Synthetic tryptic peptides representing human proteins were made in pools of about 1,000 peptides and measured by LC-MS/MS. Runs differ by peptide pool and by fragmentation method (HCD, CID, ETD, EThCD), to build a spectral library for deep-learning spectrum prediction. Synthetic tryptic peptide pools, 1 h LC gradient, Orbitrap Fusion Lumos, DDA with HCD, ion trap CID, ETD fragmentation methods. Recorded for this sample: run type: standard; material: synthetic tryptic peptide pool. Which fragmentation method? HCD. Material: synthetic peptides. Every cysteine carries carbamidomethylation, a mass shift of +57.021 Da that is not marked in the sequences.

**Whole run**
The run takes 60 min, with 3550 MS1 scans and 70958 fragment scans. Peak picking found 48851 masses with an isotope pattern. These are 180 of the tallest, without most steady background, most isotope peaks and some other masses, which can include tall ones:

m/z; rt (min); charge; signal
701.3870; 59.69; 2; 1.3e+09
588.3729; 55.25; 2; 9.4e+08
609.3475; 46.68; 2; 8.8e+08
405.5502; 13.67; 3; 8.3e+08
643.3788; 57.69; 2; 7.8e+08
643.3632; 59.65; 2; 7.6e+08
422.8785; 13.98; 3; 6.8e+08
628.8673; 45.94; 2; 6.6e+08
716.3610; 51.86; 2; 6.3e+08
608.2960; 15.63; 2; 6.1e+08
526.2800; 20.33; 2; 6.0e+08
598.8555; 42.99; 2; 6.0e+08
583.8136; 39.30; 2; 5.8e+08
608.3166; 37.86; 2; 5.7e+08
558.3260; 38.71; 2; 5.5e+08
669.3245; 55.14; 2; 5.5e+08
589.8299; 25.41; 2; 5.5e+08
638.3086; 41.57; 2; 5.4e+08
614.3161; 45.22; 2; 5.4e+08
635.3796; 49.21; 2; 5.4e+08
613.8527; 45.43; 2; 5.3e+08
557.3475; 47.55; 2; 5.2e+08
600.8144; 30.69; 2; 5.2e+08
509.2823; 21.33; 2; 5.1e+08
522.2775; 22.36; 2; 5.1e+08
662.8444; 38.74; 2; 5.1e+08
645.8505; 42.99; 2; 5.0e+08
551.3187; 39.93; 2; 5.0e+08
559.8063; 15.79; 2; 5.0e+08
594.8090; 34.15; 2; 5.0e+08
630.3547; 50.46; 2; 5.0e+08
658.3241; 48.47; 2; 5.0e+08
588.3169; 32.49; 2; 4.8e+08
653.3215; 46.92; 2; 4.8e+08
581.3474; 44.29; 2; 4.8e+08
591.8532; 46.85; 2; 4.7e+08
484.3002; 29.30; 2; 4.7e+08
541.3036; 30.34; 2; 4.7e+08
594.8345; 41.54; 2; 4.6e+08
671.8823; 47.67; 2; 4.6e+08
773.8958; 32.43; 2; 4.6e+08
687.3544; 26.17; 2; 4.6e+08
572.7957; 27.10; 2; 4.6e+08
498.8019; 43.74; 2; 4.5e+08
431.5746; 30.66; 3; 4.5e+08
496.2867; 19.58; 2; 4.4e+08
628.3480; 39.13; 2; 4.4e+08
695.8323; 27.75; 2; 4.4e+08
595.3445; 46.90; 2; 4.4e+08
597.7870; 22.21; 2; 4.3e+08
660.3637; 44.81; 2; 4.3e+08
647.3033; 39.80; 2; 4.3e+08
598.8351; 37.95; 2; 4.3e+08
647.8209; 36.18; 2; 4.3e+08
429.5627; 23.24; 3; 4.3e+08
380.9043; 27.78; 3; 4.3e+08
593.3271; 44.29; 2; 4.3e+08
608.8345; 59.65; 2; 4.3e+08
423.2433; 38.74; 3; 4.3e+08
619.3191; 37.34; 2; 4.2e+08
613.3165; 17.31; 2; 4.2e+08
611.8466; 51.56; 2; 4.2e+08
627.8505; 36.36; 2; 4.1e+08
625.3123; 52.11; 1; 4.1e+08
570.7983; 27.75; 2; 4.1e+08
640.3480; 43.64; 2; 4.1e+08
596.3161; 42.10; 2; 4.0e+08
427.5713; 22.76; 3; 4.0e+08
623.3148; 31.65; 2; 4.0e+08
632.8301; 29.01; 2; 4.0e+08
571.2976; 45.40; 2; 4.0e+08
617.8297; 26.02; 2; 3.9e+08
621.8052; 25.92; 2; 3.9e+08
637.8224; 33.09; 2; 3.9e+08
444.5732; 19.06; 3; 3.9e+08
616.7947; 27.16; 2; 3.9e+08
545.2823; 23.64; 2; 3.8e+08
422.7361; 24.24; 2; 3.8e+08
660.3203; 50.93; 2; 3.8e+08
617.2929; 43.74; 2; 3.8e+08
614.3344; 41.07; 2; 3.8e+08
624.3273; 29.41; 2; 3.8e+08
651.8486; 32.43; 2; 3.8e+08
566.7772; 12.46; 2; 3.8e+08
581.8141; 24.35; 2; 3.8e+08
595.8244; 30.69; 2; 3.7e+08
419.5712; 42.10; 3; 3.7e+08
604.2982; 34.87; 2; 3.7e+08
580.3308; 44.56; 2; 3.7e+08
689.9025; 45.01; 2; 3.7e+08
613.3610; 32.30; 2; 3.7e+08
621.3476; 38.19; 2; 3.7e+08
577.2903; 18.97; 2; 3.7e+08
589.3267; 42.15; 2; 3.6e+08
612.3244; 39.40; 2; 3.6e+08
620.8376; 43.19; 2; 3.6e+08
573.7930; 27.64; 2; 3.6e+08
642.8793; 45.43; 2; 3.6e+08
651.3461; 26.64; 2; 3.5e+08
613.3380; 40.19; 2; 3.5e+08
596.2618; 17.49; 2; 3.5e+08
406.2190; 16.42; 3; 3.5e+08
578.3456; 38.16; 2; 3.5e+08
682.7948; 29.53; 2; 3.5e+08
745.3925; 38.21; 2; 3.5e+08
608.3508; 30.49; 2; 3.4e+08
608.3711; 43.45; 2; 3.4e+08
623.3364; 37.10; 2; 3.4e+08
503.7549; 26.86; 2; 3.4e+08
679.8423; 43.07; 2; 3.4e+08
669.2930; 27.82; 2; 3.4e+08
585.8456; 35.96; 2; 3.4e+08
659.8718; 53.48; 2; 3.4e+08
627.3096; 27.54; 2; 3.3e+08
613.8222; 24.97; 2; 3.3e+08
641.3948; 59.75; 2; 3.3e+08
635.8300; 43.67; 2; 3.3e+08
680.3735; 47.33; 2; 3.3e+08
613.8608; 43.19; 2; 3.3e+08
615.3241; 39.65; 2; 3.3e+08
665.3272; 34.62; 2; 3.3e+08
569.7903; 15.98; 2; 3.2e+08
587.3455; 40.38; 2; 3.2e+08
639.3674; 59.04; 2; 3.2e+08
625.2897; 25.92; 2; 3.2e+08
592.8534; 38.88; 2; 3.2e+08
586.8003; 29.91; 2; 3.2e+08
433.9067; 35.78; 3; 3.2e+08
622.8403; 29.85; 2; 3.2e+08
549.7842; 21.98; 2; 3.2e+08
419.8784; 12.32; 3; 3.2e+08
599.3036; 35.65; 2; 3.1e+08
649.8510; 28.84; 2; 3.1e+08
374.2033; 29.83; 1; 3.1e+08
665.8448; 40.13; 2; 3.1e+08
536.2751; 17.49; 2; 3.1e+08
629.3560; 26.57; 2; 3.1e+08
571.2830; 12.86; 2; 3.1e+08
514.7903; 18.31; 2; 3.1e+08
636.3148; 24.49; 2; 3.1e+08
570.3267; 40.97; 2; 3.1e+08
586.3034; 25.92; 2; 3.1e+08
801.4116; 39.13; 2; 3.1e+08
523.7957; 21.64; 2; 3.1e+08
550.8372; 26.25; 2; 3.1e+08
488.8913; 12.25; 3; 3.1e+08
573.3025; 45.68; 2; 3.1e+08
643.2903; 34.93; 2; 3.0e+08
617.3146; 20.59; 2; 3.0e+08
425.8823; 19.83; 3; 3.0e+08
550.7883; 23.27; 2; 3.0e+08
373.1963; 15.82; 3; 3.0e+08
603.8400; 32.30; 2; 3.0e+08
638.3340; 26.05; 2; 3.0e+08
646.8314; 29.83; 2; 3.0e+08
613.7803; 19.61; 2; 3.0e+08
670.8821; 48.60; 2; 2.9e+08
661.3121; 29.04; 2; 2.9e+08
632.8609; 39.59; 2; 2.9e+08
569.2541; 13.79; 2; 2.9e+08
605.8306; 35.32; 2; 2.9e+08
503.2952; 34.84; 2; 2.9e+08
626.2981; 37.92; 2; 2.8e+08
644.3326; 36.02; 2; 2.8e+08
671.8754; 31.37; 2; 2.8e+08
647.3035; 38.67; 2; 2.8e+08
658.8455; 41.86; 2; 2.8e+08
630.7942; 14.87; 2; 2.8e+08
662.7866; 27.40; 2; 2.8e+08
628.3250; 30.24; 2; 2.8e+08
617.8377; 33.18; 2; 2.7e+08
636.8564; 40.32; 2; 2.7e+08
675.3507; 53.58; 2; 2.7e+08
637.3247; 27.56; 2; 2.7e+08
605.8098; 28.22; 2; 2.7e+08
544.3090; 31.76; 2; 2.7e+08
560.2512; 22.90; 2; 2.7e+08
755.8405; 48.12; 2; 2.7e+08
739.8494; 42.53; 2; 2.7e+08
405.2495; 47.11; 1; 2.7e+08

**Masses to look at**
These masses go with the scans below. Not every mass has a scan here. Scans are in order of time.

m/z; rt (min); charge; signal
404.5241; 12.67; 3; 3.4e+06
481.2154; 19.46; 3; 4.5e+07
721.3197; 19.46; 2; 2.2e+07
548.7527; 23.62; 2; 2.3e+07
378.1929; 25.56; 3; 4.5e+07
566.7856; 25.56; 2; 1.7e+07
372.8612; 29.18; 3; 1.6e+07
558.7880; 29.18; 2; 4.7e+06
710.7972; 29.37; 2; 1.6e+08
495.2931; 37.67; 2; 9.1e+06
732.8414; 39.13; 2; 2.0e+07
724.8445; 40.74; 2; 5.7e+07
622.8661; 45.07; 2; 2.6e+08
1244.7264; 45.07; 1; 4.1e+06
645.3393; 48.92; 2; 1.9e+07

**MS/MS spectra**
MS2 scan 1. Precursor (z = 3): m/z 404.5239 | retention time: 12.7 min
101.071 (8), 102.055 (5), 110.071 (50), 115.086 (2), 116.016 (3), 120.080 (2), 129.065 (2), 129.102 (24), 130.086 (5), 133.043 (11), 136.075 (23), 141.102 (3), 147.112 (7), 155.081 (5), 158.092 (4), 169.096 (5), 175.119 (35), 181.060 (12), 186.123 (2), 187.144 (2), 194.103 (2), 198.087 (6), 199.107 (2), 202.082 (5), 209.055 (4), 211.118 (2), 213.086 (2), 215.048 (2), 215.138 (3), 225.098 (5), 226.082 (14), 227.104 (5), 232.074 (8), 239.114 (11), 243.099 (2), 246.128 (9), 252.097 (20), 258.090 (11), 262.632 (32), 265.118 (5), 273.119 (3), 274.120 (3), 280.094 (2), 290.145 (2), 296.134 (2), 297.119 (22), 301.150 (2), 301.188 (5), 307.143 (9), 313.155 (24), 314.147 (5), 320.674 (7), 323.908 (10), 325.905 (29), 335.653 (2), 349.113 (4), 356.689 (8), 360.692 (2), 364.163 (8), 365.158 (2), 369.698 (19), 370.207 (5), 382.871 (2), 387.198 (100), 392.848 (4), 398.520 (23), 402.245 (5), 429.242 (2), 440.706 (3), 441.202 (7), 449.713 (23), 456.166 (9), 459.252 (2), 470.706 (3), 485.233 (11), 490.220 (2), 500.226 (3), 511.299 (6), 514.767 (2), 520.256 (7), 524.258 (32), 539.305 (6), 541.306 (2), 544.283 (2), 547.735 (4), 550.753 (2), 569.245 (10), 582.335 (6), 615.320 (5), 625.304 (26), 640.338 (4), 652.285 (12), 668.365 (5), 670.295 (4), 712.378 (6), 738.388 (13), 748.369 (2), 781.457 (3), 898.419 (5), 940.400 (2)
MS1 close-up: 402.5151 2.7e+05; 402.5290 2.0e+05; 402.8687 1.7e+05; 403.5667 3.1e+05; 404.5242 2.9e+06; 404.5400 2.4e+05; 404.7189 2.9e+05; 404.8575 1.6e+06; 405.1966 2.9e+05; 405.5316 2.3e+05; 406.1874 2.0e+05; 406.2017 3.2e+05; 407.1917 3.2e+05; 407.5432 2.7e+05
Possible sequences:
  QNACLTHPDR (firm)
Fragment assignments: 175.119 is y1 +R; 290.145 is y2 +D; 387.198 is y3 +P; 194.103 is y3^2+; 524.258 is y4 +H; 262.632 is y4^2+; 625.304 is y5 +T; 313.155 is y5^2+; 738.388 is y6 +L; 369.698 is y6^2+; 898.419 is y7 +C; 449.713 is y7^2+; 485.233 is y8^2+ +A; 314.147 is b3 +QNA; 158.092 is y1-NH3; 273.119 is y2-NH3; 360.692 is y6-H2O^2+; 440.706 is y7-H2O^2+; 441.202 is y7-NH3^2+; 225.098 is b2-H2O; 226.082 is b2-NH3; 296.134 is b3-H2O; 297.119 is b3-NH3; 456.166 is b4-H2O; 569.245 is b5-H2O; 670.295 is b6-H2O; 101.071 is a1; 398.520 is parent-H2O^3+; 187.144 is LT-CO internal; 211.118 is TH-CO internal; 213.086 is PD internal; 215.138 is LT internal; 232.074 is AC internal; 239.114 is TH internal; 246.128 is CL-CO internal; 274.120 is CL internal; 110.071 is imm. H; 133.043 is imm. C(cam)

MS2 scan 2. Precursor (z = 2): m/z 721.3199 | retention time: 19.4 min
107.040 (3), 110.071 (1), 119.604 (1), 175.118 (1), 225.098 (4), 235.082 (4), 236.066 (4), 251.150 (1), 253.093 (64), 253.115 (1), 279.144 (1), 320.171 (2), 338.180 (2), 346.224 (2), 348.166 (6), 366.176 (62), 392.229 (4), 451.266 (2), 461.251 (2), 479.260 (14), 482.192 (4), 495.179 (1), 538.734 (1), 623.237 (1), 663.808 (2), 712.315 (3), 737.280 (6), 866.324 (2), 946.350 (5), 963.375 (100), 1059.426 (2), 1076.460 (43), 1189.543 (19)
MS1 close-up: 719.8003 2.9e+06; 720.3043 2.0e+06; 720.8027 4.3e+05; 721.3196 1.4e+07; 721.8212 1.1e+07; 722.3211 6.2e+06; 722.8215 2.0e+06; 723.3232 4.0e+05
Possible sequences:
  DHILPENQCCR (firm)
Fragment assignments: 175.118 is y1 +R; 495.179 is y3 +CC; 623.237 is y4 +Q; 737.280 is y5 +N; 866.324 is y6 +E; 963.375 is y7 +P; 482.192 is y7^2+; 1076.460 is y8 +L; 538.734 is y8^2+; 1189.543 is y9 +I; 663.808 is y10^2+ +H; 253.093 is b2 +DH; 366.176 is b3 +I; 479.260 is b4 +L; 946.350 is y7-NH3; 1059.426 is y8-NH3; 235.082 is b2-H2O; 348.166 is b3-H2O; 461.251 is b4-H2O; 225.098 is a2; 338.180 is a3; 451.266 is a4; 712.315 is parent-H2O^2+; 251.150 is HI internal; 110.071 is imm. H

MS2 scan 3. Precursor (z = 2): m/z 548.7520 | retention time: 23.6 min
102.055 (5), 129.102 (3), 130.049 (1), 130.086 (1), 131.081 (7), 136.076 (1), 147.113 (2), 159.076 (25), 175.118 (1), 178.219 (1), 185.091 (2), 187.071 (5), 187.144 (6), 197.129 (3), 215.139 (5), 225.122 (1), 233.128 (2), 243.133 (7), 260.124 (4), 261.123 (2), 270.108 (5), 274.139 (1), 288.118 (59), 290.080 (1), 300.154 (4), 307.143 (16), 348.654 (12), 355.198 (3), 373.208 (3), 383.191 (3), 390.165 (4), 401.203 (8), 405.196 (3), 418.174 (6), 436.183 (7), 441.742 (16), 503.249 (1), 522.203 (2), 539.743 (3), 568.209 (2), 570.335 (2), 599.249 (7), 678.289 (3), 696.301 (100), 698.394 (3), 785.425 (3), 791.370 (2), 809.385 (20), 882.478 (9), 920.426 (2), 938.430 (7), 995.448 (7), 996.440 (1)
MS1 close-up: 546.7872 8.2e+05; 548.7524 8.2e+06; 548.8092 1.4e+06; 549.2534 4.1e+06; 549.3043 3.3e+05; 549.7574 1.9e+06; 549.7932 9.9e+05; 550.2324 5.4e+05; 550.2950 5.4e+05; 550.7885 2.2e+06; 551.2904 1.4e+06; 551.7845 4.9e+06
Possible sequences:
  TGEIPYECK (tentative)
  TGELPYECK (tentative)
The sequence fits with Ile and with Leu.
Fragment assignments under the best match: 147.113 is y1 +K; 307.143 is y2 +C; 436.183 is y3 +E; 599.249 is y4 +Y; 696.301 is y5 +P; 348.654 is y5^2+; 809.385 is y6 +I; 405.196 is y6^2+; 938.430 is y7 +E; 995.448 is y8 +G; 159.076 is b2 +TG; 288.118 is b3 +E; 401.203 is b4 +I; 129.102 is y1-H2O; 130.086 is y1-NH3; 418.174 is y3-H2O; 678.289 is y5-H2O; 791.370 is y6-H2O; 270.108 is b3-H2O; 383.191 is b4-H2O; 131.081 is a2; 260.124 is a3; 373.208 is a4; 539.743 is parent-H2O^2+; 187.071 is GE internal; 215.139 is EI-CO internal; 225.122 is EI-H2O internal; 233.128 is PY-CO internal; 243.133 is EI internal; 261.123 is PY internal; 290.080 is EC internal; 300.154 is GEI internal; 390.165 is PYE internal; 503.249 is EIPY internal; 102.055 is imm. E; 136.076 is imm. Y; 996.440 is y8 13C

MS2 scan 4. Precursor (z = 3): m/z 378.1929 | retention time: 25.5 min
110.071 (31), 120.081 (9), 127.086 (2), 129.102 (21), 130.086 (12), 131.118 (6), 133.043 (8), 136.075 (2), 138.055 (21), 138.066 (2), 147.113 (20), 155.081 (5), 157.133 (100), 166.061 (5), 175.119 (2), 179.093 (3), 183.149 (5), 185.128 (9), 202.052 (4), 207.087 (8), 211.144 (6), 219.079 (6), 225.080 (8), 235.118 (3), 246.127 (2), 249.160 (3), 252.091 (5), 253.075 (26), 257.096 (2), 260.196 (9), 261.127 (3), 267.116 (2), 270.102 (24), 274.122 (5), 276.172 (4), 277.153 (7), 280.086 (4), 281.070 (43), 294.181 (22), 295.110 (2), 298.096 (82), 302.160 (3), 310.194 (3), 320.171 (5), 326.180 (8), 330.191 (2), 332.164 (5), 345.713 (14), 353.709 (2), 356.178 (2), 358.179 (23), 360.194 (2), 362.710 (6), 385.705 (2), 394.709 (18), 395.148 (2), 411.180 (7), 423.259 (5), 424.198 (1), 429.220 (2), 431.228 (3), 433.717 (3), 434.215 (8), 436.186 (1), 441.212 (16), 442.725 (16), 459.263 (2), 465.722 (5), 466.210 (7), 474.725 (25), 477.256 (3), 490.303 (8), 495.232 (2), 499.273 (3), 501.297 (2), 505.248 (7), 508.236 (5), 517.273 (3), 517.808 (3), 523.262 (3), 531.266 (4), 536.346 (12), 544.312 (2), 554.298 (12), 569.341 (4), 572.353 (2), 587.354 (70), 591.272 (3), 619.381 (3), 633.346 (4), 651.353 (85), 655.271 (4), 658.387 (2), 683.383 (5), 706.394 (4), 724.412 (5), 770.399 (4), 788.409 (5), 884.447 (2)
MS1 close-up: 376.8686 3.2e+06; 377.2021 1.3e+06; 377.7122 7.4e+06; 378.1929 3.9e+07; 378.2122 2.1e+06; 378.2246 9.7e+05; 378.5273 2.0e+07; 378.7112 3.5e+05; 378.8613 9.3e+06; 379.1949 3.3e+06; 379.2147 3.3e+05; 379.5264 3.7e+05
Possible sequences:
  AICHPLM[+15.9949]FK (firm)
Fragment assignments: 147.113 is y1 +K; 294.181 is y2 +F; 441.212 is y3 +M[+15.9949]; 554.298 is y4 +L; 651.353 is y5 +P; 326.180 is y5^2+; 788.409 is y6 +H; 394.709 is y6^2+; 474.725 is y7^2+ +C; 531.266 is y8^2+ +I; 185.128 is b2 +AI; 129.102 is y1-H2O; 130.086 is y1-NH3; 276.172 is y2-H2O; 277.153 is y2-NH3; 490.303 is y4-CH4SO; 587.354 is y5-CH4SO; 724.412 is y6-CH4SO; 362.710 is y6-CH4SO^2+; 884.447 is y7-CH4SO; 442.725 is y7-CH4SO^2+; 466.210 is y7-NH3^2+; 499.273 is y8-CH4SO^2+; 157.133 is a2; 358.179 is PLM[+15.9949] internal; 395.148 is CHP internal; 411.180 is ICH internal; 495.232 is HPLM[+15.9949] internal; 505.248 is PLM[+15.9949]F internal; 508.236 is ICHP internal; 110.071 is imm. H; 120.081 is imm. F; 133.043 is imm. C(cam)

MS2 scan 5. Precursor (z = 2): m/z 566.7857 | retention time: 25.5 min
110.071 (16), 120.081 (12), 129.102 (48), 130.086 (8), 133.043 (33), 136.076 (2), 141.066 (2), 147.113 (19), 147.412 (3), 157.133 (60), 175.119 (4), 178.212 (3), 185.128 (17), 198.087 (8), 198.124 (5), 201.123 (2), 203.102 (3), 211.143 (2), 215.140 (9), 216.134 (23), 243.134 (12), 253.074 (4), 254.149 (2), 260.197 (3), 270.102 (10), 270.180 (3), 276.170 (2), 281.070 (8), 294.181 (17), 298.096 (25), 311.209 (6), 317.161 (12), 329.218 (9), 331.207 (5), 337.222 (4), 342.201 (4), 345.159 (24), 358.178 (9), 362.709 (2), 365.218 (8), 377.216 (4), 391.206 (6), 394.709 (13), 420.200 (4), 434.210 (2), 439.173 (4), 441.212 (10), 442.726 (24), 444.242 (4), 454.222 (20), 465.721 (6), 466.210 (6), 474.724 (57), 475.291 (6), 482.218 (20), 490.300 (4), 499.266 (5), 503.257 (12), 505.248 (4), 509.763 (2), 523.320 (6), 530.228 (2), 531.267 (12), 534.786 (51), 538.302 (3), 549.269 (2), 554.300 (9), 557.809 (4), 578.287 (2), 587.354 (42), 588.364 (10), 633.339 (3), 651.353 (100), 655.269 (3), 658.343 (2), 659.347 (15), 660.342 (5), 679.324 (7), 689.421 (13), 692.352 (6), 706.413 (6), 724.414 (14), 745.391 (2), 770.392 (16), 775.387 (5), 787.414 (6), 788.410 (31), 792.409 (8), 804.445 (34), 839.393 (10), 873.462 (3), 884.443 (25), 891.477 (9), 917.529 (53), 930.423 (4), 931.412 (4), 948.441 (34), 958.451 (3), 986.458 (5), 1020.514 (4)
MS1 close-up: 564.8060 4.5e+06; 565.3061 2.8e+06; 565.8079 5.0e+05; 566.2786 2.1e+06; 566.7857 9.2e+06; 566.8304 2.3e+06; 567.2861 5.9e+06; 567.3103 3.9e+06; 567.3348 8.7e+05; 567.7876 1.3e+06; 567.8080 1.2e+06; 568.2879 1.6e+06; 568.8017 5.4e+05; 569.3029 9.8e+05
Same neutral mass as scan 4, at another charge and at about the same time. The peaks in common include that scan's y2, y3, y4, y5, y6, y6^2+, y7^2+ and y8^2+.
Possible sequences:
  AICHPLM[+15.9949]FK (firm)
Fragment assignments: 147.113 is y1 +K; 294.181 is y2 +F; 441.212 is y3 +M[+15.9949]; 554.300 is y4 +L; 651.353 is y5 +P; 788.410 is y6 +H; 394.709 is y6^2+; 948.441 is y7 +C; 474.724 is y7^2+; 531.267 is y8^2+ +I; 185.128 is b2 +AI; 345.159 is b3 +C; 482.218 is b4 +H; 692.352 is b6 +PL; 839.393 is b7 +M[+15.9949]; 420.200 is b7^2+; 986.458 is b8 +F; 129.102 is y1-H2O; 130.086 is y1-NH3; 276.170 is y2-H2O; 377.216 is y3-CH4SO; 490.300 is y4-CH4SO; 587.354 is y5-CH4SO; 724.414 is y6-CH4SO; 362.709 is y6-CH4SO^2+; 884.443 is y7-CH4SO; 931.412 is y7-NH3; 442.726 is y7-CH4SO^2+; 466.210 is y7-NH3^2+; 499.266 is y8-CH4SO^2+; 775.387 is b7-CH4SO; 157.133 is a2; 317.161 is a3; 454.222 is a4; 958.451 is a8; 534.786 is parent-CH4SO^2+; 211.143 is PL internal; 270.102 is CH-CO internal; 298.096 is CH internal; 358.178 is PLM[+15.9949] internal; 505.248 is PLM[+15.9949]F internal; 110.071 is imm. H; 120.081 is imm. F; 133.043 is imm. C(cam); 588.364 is y5-CH4SO 13C

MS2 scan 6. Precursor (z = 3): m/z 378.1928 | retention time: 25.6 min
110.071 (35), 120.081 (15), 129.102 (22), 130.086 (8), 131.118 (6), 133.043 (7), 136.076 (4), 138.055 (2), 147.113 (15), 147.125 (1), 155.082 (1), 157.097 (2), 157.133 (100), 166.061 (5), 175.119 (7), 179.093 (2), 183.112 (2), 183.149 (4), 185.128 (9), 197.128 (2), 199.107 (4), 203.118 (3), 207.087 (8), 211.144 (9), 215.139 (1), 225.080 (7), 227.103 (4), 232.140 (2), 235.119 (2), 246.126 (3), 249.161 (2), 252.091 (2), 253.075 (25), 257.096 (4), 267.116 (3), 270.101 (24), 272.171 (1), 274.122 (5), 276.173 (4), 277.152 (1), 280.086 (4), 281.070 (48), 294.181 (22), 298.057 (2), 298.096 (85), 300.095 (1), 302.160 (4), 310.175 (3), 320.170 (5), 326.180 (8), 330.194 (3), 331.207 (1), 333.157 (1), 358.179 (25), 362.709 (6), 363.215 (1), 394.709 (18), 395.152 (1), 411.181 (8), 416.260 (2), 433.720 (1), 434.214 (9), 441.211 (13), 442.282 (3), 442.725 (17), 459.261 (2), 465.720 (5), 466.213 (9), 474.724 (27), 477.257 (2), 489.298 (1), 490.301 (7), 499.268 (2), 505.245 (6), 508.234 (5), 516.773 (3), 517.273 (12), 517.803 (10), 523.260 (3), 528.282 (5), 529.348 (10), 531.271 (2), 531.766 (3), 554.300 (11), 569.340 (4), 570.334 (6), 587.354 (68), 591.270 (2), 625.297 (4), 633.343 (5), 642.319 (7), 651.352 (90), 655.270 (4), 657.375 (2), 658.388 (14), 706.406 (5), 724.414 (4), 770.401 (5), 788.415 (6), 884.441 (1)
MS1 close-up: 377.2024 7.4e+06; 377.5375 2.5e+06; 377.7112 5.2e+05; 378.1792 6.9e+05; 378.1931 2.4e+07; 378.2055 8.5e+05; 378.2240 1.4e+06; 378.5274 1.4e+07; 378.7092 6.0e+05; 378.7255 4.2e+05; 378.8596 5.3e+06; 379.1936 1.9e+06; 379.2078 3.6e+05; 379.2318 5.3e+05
Same neutral mass as scan 5, at another charge and at about the same time. The peaks in common include that scan's y2, y3, y4, y5, y6, y6^2+, y7^2+ and y8^2+.
Possible sequences:
  AICHPLM[+15.9949]FK (firm)
Fragment assignments: 147.113 is y1 +K; 294.181 is y2 +F; 441.211 is y3 +M[+15.9949]; 554.300 is y4 +L; 651.352 is y5 +P; 326.180 is y5^2+; 788.415 is y6 +H; 394.709 is y6^2+; 474.724 is y7^2+ +C; 531.271 is y8^2+ +I; 185.128 is b2 +AI; 129.102 is y1-H2O; 130.086 is y1-NH3; 276.173 is y2-H2O; 277.152 is y2-NH3; 490.301 is y4-CH4SO; 587.354 is y5-CH4SO; 724.414 is y6-CH4SO; 362.709 is y6-CH4SO^2+; 884.441 is y7-CH4SO; 442.725 is y7-CH4SO^2+; 466.213 is y7-NH3^2+; 499.268 is y8-CH4SO^2+; 157.133 is a2; 358.179 is PLM[+15.9949] internal; 395.152 is CHP internal; 411.181 is ICH internal; 505.245 is PLM[+15.9949]F internal; 508.234 is ICHP internal; 110.071 is imm. H; 120.081 is imm. F; 133.043 is imm. C(cam); 363.215 is y6-CH4SO^2+ 13C

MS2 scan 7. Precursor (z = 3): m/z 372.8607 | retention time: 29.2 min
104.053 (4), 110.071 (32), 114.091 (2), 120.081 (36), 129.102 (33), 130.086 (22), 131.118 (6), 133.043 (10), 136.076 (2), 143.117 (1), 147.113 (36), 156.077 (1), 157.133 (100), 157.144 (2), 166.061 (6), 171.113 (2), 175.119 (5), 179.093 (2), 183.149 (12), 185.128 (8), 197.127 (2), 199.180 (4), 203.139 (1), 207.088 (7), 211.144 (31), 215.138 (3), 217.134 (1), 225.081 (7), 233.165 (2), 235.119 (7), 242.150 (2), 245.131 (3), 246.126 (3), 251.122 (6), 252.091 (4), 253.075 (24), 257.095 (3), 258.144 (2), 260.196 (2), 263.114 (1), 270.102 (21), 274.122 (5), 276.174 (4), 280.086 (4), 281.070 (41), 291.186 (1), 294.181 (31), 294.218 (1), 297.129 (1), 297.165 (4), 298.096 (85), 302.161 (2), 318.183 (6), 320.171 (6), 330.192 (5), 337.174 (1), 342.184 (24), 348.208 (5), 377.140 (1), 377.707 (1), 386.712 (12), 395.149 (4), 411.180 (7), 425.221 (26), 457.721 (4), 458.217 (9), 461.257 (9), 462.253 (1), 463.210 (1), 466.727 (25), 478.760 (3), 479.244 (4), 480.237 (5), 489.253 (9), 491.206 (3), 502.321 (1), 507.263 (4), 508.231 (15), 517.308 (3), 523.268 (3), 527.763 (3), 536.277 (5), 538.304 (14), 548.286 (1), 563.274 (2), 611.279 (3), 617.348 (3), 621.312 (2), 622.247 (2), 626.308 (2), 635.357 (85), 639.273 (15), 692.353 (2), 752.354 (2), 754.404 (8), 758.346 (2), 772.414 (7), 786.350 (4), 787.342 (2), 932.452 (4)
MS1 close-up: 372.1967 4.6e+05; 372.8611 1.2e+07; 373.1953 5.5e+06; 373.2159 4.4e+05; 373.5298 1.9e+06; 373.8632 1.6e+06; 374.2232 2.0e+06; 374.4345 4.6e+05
Relative to scan 6, this peptide measures about 16.00 Da lighter. Shared peaks include scan 6's b2, y1 and y2. Moved by the same mass, divided by the ion's charge: that scan's y3 to 425.221, y4 to 538.304, y5 to 635.357, y5^2+ to 318.183, y6 to 772.414.
Possible sequences:
  AICHPLMFK (firm)
Fragment assignments: 147.113 is y1 +K; 294.181 is y2 +F; 425.221 is y3 +M; 538.304 is y4 +L; 635.357 is y5 +P; 318.183 is y5^2+; 772.414 is y6 +H; 386.712 is y6^2+; 258.144 is y6^3+; 932.452 is y7 +C; 466.727 is y7^2+; 523.268 is y8^2+ +I; 185.128 is b2 +AI; 692.353 is b6; 129.102 is y1-H2O; 130.086 is y1-NH3; 276.174 is y2-H2O; 458.217 is y7-NH3^2+; 157.133 is a2; 183.149 is PL-CO internal; 211.144 is PL internal; 217.134 is LM-CO internal; 235.119 is HP internal; 245.131 is LM internal; 246.126 is IC-CO internal; 270.102 is CH-CO internal; 274.122 is IC internal; 298.096 is CH internal; 342.184 is PLM internal; 348.208 is HPL internal; 395.149 is CHP internal; 411.180 is ICH internal; 479.244 is HPLM internal; 489.253 is PLMF internal; 508.231 is ICHP internal; 104.053 is imm. M; 110.071 is imm. H; 120.081 is imm. F; 133.043 is imm. C(cam)

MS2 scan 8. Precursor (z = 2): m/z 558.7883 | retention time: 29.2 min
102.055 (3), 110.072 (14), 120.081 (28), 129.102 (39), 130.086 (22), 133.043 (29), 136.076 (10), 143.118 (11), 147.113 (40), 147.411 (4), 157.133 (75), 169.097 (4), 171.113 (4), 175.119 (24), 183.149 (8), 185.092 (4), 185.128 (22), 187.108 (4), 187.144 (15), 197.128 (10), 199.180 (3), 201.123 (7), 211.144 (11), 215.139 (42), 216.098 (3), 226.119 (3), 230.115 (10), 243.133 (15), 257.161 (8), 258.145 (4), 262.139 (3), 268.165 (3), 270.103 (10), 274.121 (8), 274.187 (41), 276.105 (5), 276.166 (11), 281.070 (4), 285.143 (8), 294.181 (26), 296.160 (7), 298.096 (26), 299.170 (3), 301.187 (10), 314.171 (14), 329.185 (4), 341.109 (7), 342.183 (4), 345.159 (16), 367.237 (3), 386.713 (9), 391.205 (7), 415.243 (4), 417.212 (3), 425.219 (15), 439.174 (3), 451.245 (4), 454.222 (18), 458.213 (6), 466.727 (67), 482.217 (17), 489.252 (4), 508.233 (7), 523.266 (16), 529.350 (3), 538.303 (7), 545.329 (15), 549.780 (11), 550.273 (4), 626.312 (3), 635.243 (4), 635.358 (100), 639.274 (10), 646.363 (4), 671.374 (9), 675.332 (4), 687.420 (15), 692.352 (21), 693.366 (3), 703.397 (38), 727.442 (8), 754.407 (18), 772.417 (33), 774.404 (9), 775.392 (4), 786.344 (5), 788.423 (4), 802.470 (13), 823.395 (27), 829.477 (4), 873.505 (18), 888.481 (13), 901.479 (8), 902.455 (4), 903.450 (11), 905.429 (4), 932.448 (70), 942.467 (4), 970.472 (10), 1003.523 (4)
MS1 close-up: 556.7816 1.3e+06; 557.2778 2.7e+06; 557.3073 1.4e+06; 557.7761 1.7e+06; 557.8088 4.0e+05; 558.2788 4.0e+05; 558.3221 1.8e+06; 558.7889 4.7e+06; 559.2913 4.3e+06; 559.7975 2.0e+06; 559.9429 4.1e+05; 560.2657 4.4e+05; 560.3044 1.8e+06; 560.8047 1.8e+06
Same neutral mass as scan 7, in a different charge state and at about the same time. The peaks in common include that scan's y3, y4, y5, y6, y6^2+, y7, y7^2+ and y8^2+.
Possible sequences:
  AICHPLMFK (firm)
Fragment assignments: 147.113 is y1 +K; 294.181 is y2 +F; 425.219 is y3 +M; 538.303 is y4 +L; 635.358 is y5 +P; 772.417 is y6 +H; 386.713 is y6^2+; 932.448 is y7 +C; 466.727 is y7^2+; 523.266 is y8^2+ +I; 185.128 is b2 +AI; 345.159 is b3 +C; 482.217 is b4 +H; 692.352 is b6 +PL; 823.395 is b7 +M; 970.472 is b8 +F; 129.102 is y1-H2O; 130.086 is y1-NH3; 276.166 is y2-H2O; 458.213 is y7-NH3^2+; 157.133 is a2; 454.222 is a4; 942.467 is a8; 549.780 is parent-H2O^2+; 550.273 is parent-NH3^2+; 183.149 is PL-CO internal; 211.144 is PL internal; 270.103 is CH-CO internal; 274.121 is IC internal; 298.096 is CH internal; 342.183 is PLM internal; 489.252 is PLMF internal; 508.233 is ICHP internal; 110.072 is imm. H; 120.081 is imm. F; 133.043 is imm. C(cam); 693.366 is b6 13C

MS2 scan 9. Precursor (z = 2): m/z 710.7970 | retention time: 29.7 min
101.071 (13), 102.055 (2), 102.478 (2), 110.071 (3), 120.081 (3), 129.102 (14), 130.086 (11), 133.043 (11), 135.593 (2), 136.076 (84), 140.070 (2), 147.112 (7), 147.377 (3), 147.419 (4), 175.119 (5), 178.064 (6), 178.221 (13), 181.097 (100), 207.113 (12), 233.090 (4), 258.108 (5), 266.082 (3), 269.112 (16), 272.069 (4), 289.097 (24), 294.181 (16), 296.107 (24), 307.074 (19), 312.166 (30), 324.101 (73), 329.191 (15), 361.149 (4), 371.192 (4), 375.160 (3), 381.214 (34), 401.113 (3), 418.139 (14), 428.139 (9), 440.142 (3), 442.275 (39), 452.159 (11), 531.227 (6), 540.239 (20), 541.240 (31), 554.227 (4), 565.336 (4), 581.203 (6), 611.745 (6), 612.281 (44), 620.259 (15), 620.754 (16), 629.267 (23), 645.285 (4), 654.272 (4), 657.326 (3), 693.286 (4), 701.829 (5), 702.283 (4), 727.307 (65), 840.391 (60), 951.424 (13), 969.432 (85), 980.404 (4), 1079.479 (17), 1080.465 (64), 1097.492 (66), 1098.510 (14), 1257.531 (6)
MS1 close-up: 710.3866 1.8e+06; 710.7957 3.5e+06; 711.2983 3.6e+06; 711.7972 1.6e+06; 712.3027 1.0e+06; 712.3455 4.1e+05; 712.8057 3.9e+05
Possible sequences:
  YCQELDACSFK (firm)
Fragment assignments: 147.112 is y1 +K; 294.181 is y2 +F; 381.214 is y3 +S; 541.240 is y4 +C; 612.281 is y5 +A; 727.307 is y6 +D; 840.391 is y7 +L; 969.432 is y8 +E; 1097.492 is y9 +Q; 1257.531 is y10 +C; 629.267 is y10^2+; 324.101 is b2 +YC; 452.159 is b3 +Q; 581.203 is b4 +E; 129.102 is y1-H2O; 130.086 is y1-NH3; 951.424 is y8-H2O; 1079.479 is y9-H2O; 1080.465 is y9-NH3; 540.239 is y9-H2O^2+; 620.259 is y10-H2O^2+; 620.754 is y10-NH3^2+; 296.107 is a2; 702.283 is parent-NH3^2+; 258.108 is QE internal; 289.097 is CQ internal; 371.192 is QEL internal; 418.139 is CQE internal; 531.227 is CQEL internal; 101.071 is imm. Q; 102.055 is imm. E; 120.081 is imm. F; 133.043 is imm. C(cam); 136.076 is imm. Y; 1098.510 is y9 13C

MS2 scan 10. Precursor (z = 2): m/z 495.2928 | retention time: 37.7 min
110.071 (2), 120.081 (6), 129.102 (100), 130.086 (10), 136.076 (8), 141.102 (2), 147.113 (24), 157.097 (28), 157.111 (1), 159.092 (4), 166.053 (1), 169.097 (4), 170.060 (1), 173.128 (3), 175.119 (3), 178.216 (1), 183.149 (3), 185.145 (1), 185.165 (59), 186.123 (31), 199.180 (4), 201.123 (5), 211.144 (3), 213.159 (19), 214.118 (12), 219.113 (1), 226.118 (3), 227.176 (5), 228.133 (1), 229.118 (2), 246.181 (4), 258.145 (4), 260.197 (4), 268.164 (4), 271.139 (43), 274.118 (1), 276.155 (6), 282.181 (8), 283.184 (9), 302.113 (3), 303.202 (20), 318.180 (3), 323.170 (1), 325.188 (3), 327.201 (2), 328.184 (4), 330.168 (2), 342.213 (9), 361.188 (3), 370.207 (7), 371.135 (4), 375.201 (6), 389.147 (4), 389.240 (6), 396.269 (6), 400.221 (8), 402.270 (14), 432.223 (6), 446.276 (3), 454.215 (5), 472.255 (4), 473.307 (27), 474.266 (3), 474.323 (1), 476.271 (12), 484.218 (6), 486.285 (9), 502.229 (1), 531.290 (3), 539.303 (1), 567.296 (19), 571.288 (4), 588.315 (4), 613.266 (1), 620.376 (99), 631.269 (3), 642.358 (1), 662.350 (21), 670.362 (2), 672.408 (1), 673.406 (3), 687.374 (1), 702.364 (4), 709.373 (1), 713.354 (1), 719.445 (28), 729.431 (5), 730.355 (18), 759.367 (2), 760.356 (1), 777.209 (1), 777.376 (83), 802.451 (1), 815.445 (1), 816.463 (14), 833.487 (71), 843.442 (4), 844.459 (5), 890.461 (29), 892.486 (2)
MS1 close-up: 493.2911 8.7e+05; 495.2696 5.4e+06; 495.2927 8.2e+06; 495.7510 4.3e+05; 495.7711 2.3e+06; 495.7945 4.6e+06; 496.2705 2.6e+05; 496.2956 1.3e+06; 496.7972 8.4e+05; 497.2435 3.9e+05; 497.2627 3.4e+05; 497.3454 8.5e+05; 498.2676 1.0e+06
Possible sequences:
  GVNVFAVGVK (firm)
Fragment assignments: 147.113 is y1 +K; 246.181 is y2 +V; 303.202 is y3 +G; 402.270 is y4 +V; 473.307 is y5 +A; 620.376 is y6 +F; 719.445 is y7 +V; 833.487 is y8 +N; 157.097 is b2 +GV; 271.139 is b3 +N; 370.207 is b4 +V; 588.315 is b6 +FA; 687.374 is b7 +V; 130.086 is y1-NH3; 816.463 is y8-NH3; 571.288 is b6-NH3; 129.102 is a2; 342.213 is a4; 486.285 is parent-H2O^2+; 186.123 is VN-CO internal; 214.118 is VN internal; 219.113 is FA internal; 228.133 is AVG internal; 318.180 is VFA internal; 327.201 is AVGV internal; 361.188 is NVF internal; 375.201 is FAVG internal; 432.223 is NVFA internal; 120.081 is imm. F

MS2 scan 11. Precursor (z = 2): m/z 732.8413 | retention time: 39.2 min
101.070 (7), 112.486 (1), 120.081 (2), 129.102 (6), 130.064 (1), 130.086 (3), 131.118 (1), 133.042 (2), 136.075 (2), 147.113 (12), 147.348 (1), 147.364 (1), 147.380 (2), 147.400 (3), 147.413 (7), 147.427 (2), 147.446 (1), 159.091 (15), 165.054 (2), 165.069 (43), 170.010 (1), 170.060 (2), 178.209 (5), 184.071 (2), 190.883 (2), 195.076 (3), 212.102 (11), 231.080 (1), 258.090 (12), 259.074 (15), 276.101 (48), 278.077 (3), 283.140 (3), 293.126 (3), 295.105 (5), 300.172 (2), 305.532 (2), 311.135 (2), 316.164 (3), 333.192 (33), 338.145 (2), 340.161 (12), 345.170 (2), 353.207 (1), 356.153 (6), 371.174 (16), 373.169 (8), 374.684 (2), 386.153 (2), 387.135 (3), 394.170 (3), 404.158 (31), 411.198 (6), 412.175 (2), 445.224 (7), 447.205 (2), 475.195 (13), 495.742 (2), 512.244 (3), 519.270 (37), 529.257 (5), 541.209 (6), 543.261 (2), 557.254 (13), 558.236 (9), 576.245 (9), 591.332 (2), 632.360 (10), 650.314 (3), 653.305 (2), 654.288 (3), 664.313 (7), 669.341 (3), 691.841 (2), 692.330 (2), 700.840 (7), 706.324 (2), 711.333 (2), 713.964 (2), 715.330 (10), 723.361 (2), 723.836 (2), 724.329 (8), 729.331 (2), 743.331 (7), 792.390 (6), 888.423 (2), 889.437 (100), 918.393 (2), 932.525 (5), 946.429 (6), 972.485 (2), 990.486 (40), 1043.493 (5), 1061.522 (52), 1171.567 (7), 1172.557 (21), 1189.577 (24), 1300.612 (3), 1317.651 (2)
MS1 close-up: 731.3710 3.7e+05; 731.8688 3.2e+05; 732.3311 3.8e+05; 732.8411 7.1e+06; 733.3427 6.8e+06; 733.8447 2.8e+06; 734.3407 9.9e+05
Possible sequences:
  M[+15.9949]QQATPCIWWK (firm)
Fragment assignments: 147.113 is y1 +K; 333.192 is y2 +W; 519.270 is y3 +W; 632.360 is y4 +I; 792.390 is y5 +C; 889.437 is y6 +P; 445.224 is y6^2+; 990.486 is y7 +T; 495.742 is y7^2+; 1061.522 is y8 +A; 1189.577 is y9 +Q; 1317.651 is y10 +Q; 276.101 is b2 +M[+15.9949]Q; 404.158 is b3 +Q; 475.195 is b4 +A; 576.245 is b5 +T; 129.102 is y1-H2O; 130.086 is y1-NH3; 316.164 is y2-NH3; 972.485 is y7-H2O; 1171.567 is y9-H2O; 1172.557 is y9-NH3; 650.314 is y10-H2O^2+; 212.102 is b2-CH4SO; 258.090 is b2-H2O; 259.074 is b2-NH3; 340.161 is b3-CH4SO; 386.153 is b3-H2O; 387.135 is b3-NH3; 411.198 is b4-CH4SO; 512.244 is b5-CH4SO; 558.236 is b5-H2O; 447.205 is a4; 700.840 is parent-CH4SO^2+; 723.836 is parent-H2O^2+; 724.329 is parent-NH3^2+; 300.172 is IW internal; 345.170 is WW-CO internal; 371.174 is PCI internal; 373.169 is WW internal; 557.254 is PCIW internal; 743.331 is PCIWW internal; 101.070 is imm. Q; 133.042 is imm. C(cam); 159.091 is imm. W

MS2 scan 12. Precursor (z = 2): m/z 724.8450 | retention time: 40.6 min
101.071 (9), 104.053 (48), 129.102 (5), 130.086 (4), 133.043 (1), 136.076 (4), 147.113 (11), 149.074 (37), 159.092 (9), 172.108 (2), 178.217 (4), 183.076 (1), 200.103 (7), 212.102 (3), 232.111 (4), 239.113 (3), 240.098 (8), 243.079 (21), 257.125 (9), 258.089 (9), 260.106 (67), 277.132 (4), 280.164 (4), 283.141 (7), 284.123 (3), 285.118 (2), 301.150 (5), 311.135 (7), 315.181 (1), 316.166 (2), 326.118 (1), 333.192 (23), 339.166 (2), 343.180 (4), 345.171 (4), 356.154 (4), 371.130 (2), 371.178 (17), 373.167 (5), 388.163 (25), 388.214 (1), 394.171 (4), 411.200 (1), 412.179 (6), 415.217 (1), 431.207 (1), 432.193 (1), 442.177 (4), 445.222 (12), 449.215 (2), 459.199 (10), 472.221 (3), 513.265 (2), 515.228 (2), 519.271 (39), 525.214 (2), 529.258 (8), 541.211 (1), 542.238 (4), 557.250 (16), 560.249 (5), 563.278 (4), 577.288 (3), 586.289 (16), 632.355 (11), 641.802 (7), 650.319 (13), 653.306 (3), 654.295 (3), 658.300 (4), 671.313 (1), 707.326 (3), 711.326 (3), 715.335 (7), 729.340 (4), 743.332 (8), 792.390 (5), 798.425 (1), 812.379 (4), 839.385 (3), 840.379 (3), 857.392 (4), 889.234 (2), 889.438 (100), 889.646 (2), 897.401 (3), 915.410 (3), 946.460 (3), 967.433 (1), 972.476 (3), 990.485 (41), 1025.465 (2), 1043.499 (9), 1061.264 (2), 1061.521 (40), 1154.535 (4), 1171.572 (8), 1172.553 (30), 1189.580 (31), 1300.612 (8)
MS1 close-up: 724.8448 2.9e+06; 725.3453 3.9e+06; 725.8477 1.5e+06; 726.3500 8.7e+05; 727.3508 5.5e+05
Against scan 11, the neutral mass is about 15.99 Da lighter. Recurring here: scan 11's y3, y4, y5, y6, y6^2+, y7, y8 and y9. Shifted by that mass: that scan's b2 to 260.106, b3 to 388.163, b4 to 459.199, b5 to 560.249.
Possible sequences:
  MQQATPCIWWK (firm)
Fragment assignments: 147.113 is y1 +K; 333.192 is y2 +W; 519.271 is y3 +W; 632.355 is y4 +I; 792.390 is y5 +C; 889.438 is y6 +P; 445.222 is y6^2+; 990.485 is y7 +T; 1061.521 is y8 +A; 1189.580 is y9 +Q; 260.106 is b2 +MQ; 388.163 is b3 +Q; 459.199 is b4 +A; 560.249 is b5 +T; 129.102 is y1-H2O; 130.086 is y1-NH3; 315.181 is y2-H2O; 316.166 is y2-NH3; 972.476 is y7-H2O; 1171.572 is y9-H2O; 1172.553 is y9-NH3; 586.289 is y9-H2O^2+; 1300.612 is y10-NH3; 650.319 is y10-H2O^2+; 243.079 is b2-NH3; 442.177 is b4-NH3; 542.238 is b5-H2O; 232.111 is a2; 431.207 is a4; 172.108 is QA-CO internal; 200.103 is QA internal; 257.125 is QQ internal; 258.089 is PC internal; 283.141 is QAT-H2O internal; 301.150 is QAT internal; 345.171 is WW-CO internal; 371.178 is PCI internal; 373.167 is WW internal; 472.221 is TPCI internal; 557.250 is PCIW internal; 743.332 is PCIWW internal; 101.071 is imm. Q; 104.053 is imm. M; 133.043 is imm. C(cam); 159.092 is imm. W

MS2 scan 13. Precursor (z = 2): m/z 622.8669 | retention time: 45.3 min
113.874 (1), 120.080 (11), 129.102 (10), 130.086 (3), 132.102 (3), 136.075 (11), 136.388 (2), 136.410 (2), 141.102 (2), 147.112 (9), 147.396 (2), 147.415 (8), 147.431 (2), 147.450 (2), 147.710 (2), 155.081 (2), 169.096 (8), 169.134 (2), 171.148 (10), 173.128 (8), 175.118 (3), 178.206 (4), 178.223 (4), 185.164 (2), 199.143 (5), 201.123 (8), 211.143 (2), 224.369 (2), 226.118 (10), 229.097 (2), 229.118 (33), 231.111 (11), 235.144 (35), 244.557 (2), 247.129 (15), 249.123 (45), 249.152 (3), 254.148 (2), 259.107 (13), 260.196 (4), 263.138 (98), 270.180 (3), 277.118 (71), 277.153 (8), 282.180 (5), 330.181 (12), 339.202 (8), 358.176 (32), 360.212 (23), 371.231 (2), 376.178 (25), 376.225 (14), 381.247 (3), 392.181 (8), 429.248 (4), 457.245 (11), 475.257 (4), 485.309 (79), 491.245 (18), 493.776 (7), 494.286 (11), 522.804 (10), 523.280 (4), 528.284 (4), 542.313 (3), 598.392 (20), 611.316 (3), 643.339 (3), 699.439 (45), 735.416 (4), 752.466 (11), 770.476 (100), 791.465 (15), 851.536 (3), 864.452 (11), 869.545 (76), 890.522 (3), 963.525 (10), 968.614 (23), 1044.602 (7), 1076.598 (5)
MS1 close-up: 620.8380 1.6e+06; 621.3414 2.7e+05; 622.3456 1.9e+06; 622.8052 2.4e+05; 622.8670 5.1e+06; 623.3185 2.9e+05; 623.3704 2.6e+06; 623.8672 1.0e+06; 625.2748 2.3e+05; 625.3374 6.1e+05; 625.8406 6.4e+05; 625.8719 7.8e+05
Possible sequences:
  EFVVATLPQLK (firm)
Fragment assignments: 147.112 is y1 +K; 260.196 is y2 +L; 485.309 is y4 +PQ; 598.392 is y5 +L; 699.439 is y6 +T; 770.476 is y7 +A; 869.545 is y8 +V; 968.614 is y9 +V; 277.118 is b2 +EF; 475.257 is b4 +VV; 129.102 is y1-H2O; 130.086 is y1-NH3; 371.231 is y3-NH3; 752.466 is y7-H2O; 851.536 is y8-H2O; 259.107 is b2-H2O; 358.176 is b3-H2O; 457.245 is b4-H2O; 528.284 is b5-H2O; 249.123 is a2; 171.148 is VV-CO internal; 199.143 is VV internal; 211.143 is LP internal; 226.118 is PQ internal; 270.180 is VVA internal; 339.202 is LPQ internal; 120.080 is imm. F

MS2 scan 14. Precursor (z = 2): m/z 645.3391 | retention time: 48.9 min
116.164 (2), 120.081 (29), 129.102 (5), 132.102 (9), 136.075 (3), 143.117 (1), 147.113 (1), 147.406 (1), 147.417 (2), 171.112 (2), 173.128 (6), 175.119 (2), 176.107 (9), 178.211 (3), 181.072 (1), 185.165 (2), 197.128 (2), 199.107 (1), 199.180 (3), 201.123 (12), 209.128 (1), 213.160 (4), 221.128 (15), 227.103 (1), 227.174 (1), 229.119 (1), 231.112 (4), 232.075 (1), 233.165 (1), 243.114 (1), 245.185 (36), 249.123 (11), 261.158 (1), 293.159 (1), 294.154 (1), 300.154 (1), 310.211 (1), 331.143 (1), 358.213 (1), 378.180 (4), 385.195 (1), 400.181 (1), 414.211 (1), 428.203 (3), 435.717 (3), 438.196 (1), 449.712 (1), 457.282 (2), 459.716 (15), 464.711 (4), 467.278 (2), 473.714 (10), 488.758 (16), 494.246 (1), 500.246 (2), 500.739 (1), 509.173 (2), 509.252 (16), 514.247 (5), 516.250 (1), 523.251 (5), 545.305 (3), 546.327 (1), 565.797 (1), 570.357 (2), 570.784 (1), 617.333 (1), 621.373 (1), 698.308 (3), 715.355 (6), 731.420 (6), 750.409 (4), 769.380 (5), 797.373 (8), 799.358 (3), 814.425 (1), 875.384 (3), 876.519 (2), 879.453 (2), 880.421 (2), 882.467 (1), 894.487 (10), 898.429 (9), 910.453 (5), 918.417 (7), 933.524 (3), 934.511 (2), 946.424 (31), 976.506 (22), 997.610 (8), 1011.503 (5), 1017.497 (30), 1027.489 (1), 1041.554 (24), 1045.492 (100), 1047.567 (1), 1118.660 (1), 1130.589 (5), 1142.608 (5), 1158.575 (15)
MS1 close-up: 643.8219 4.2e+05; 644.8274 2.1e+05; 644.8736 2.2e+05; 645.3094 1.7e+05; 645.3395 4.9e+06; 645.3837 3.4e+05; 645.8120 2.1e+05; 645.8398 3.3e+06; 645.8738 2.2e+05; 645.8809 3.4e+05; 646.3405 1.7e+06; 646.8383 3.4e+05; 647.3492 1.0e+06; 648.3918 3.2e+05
Possible sequences:
  FTFYRCAVLL (firm)
Fragment assignments: 132.102 is y1 +L; 245.185 is y2 +L; 731.420 is y6; 894.487 is y7 +Y; 1041.554 is y8 +F; 1142.608 is y9 +T; 249.123 is b2 +FT; 715.355 is b5 +FYR; 875.384 is b6 +C; 438.196 is b6^2+; 946.424 is b7 +A; 473.714 is b7^2+; 1045.492 is b8 +V; 523.251 is b8^2+; 1158.575 is b9 +L; 227.174 is y2-H2O; 231.112 is b2-H2O; 378.180 is b3-H2O; 464.711 is b7-H2O^2+; 1027.489 is b8-H2O; 514.247 is b8-H2O^2+; 570.784 is b9-H2O^2+; 221.128 is a2; 918.417 is a7; 1017.497 is a8; 1130.589 is a9; 143.117 is AV-CO internal; 171.112 is AV internal; 185.165 is VL-CO internal; 213.160 is VL internal; 232.075 is CA internal; 331.143 is CAV internal; 120.081 is imm. F; 136.075 is imm. Y

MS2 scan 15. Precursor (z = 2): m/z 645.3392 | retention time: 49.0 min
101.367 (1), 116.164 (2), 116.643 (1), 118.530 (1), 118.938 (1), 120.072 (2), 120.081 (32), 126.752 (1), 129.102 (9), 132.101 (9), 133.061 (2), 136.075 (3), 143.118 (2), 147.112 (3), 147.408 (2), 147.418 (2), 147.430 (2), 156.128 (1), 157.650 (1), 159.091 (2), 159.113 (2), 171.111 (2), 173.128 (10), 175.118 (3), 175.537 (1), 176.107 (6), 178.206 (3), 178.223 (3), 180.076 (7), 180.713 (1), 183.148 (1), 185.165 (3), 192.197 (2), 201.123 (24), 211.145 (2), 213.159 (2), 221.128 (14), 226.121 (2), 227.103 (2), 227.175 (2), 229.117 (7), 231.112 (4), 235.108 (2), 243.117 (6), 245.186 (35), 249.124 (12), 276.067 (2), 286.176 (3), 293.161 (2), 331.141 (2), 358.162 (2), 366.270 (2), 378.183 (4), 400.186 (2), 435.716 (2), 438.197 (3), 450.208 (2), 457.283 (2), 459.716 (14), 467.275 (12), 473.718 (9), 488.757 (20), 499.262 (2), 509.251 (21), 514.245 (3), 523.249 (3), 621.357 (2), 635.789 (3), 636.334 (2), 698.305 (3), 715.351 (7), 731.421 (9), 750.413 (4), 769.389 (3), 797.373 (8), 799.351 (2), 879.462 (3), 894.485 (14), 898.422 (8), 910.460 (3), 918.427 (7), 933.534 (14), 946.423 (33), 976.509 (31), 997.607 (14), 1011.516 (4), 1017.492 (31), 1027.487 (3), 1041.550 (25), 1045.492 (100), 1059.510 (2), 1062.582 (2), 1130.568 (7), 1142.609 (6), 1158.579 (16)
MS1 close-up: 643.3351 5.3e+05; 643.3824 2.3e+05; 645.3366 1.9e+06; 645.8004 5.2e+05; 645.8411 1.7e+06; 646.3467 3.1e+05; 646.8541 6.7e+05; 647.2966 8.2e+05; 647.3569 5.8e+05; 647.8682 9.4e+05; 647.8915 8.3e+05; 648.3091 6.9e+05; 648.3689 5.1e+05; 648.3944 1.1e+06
Same precursor as scan 14 and at about the same time. Recurring here: that scan's b8^2+, b9, y1, y2, y6, y7, y8 and y9.
Possible sequences:
  FTFYRCAVLL (firm)
Fragment assignments: 132.101 is y1 +L; 245.186 is y2 +L; 731.421 is y6; 894.485 is y7 +Y; 1041.550 is y8 +F; 1142.609 is y9 +T; 249.124 is b2 +FT; 715.351 is b5 +FYR; 438.197 is b6^2+ +C; 946.423 is b7 +A; 473.718 is b7^2+; 1045.492 is b8 +V; 523.249 is b8^2+; 1158.579 is b9 +L; 227.175 is y2-H2O; 231.112 is b2-H2O; 378.183 is b3-H2O; 1027.487 is b8-H2O; 514.245 is b8-H2O^2+; 221.128 is a2; 918.427 is a7; 1017.492 is a8; 1130.568 is a9; 636.334 is parent-H2O^2+; 143.118 is AV-CO internal; 171.111 is AV internal; 185.165 is VL-CO internal; 213.159 is VL internal; 331.141 is CAV internal; 120.081 is imm. F; 136.075 is imm. Y

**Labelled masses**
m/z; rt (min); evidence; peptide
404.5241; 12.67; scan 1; QNACLTHPDR
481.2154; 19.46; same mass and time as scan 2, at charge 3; DHILPENQCCR
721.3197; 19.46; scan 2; DHILPENQCCR
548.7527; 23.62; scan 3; TGEIPYECK (I or L uncertain)
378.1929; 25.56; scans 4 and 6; AICHPLM[+15.9949]FK
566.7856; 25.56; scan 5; AICHPLM[+15.9949]FK
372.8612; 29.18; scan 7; AICHPLMFK
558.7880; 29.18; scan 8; AICHPLMFK
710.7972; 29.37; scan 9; YCQELDACSFK
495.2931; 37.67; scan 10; GVNVFAVGVK
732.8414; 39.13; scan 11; M[+15.9949]QQATPCIWWK
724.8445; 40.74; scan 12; MQQATPCIWWK
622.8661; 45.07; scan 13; EFVVATLPQLK
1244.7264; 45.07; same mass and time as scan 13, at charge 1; EFVVATLPQLK
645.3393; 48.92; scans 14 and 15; FTFYRCAVLL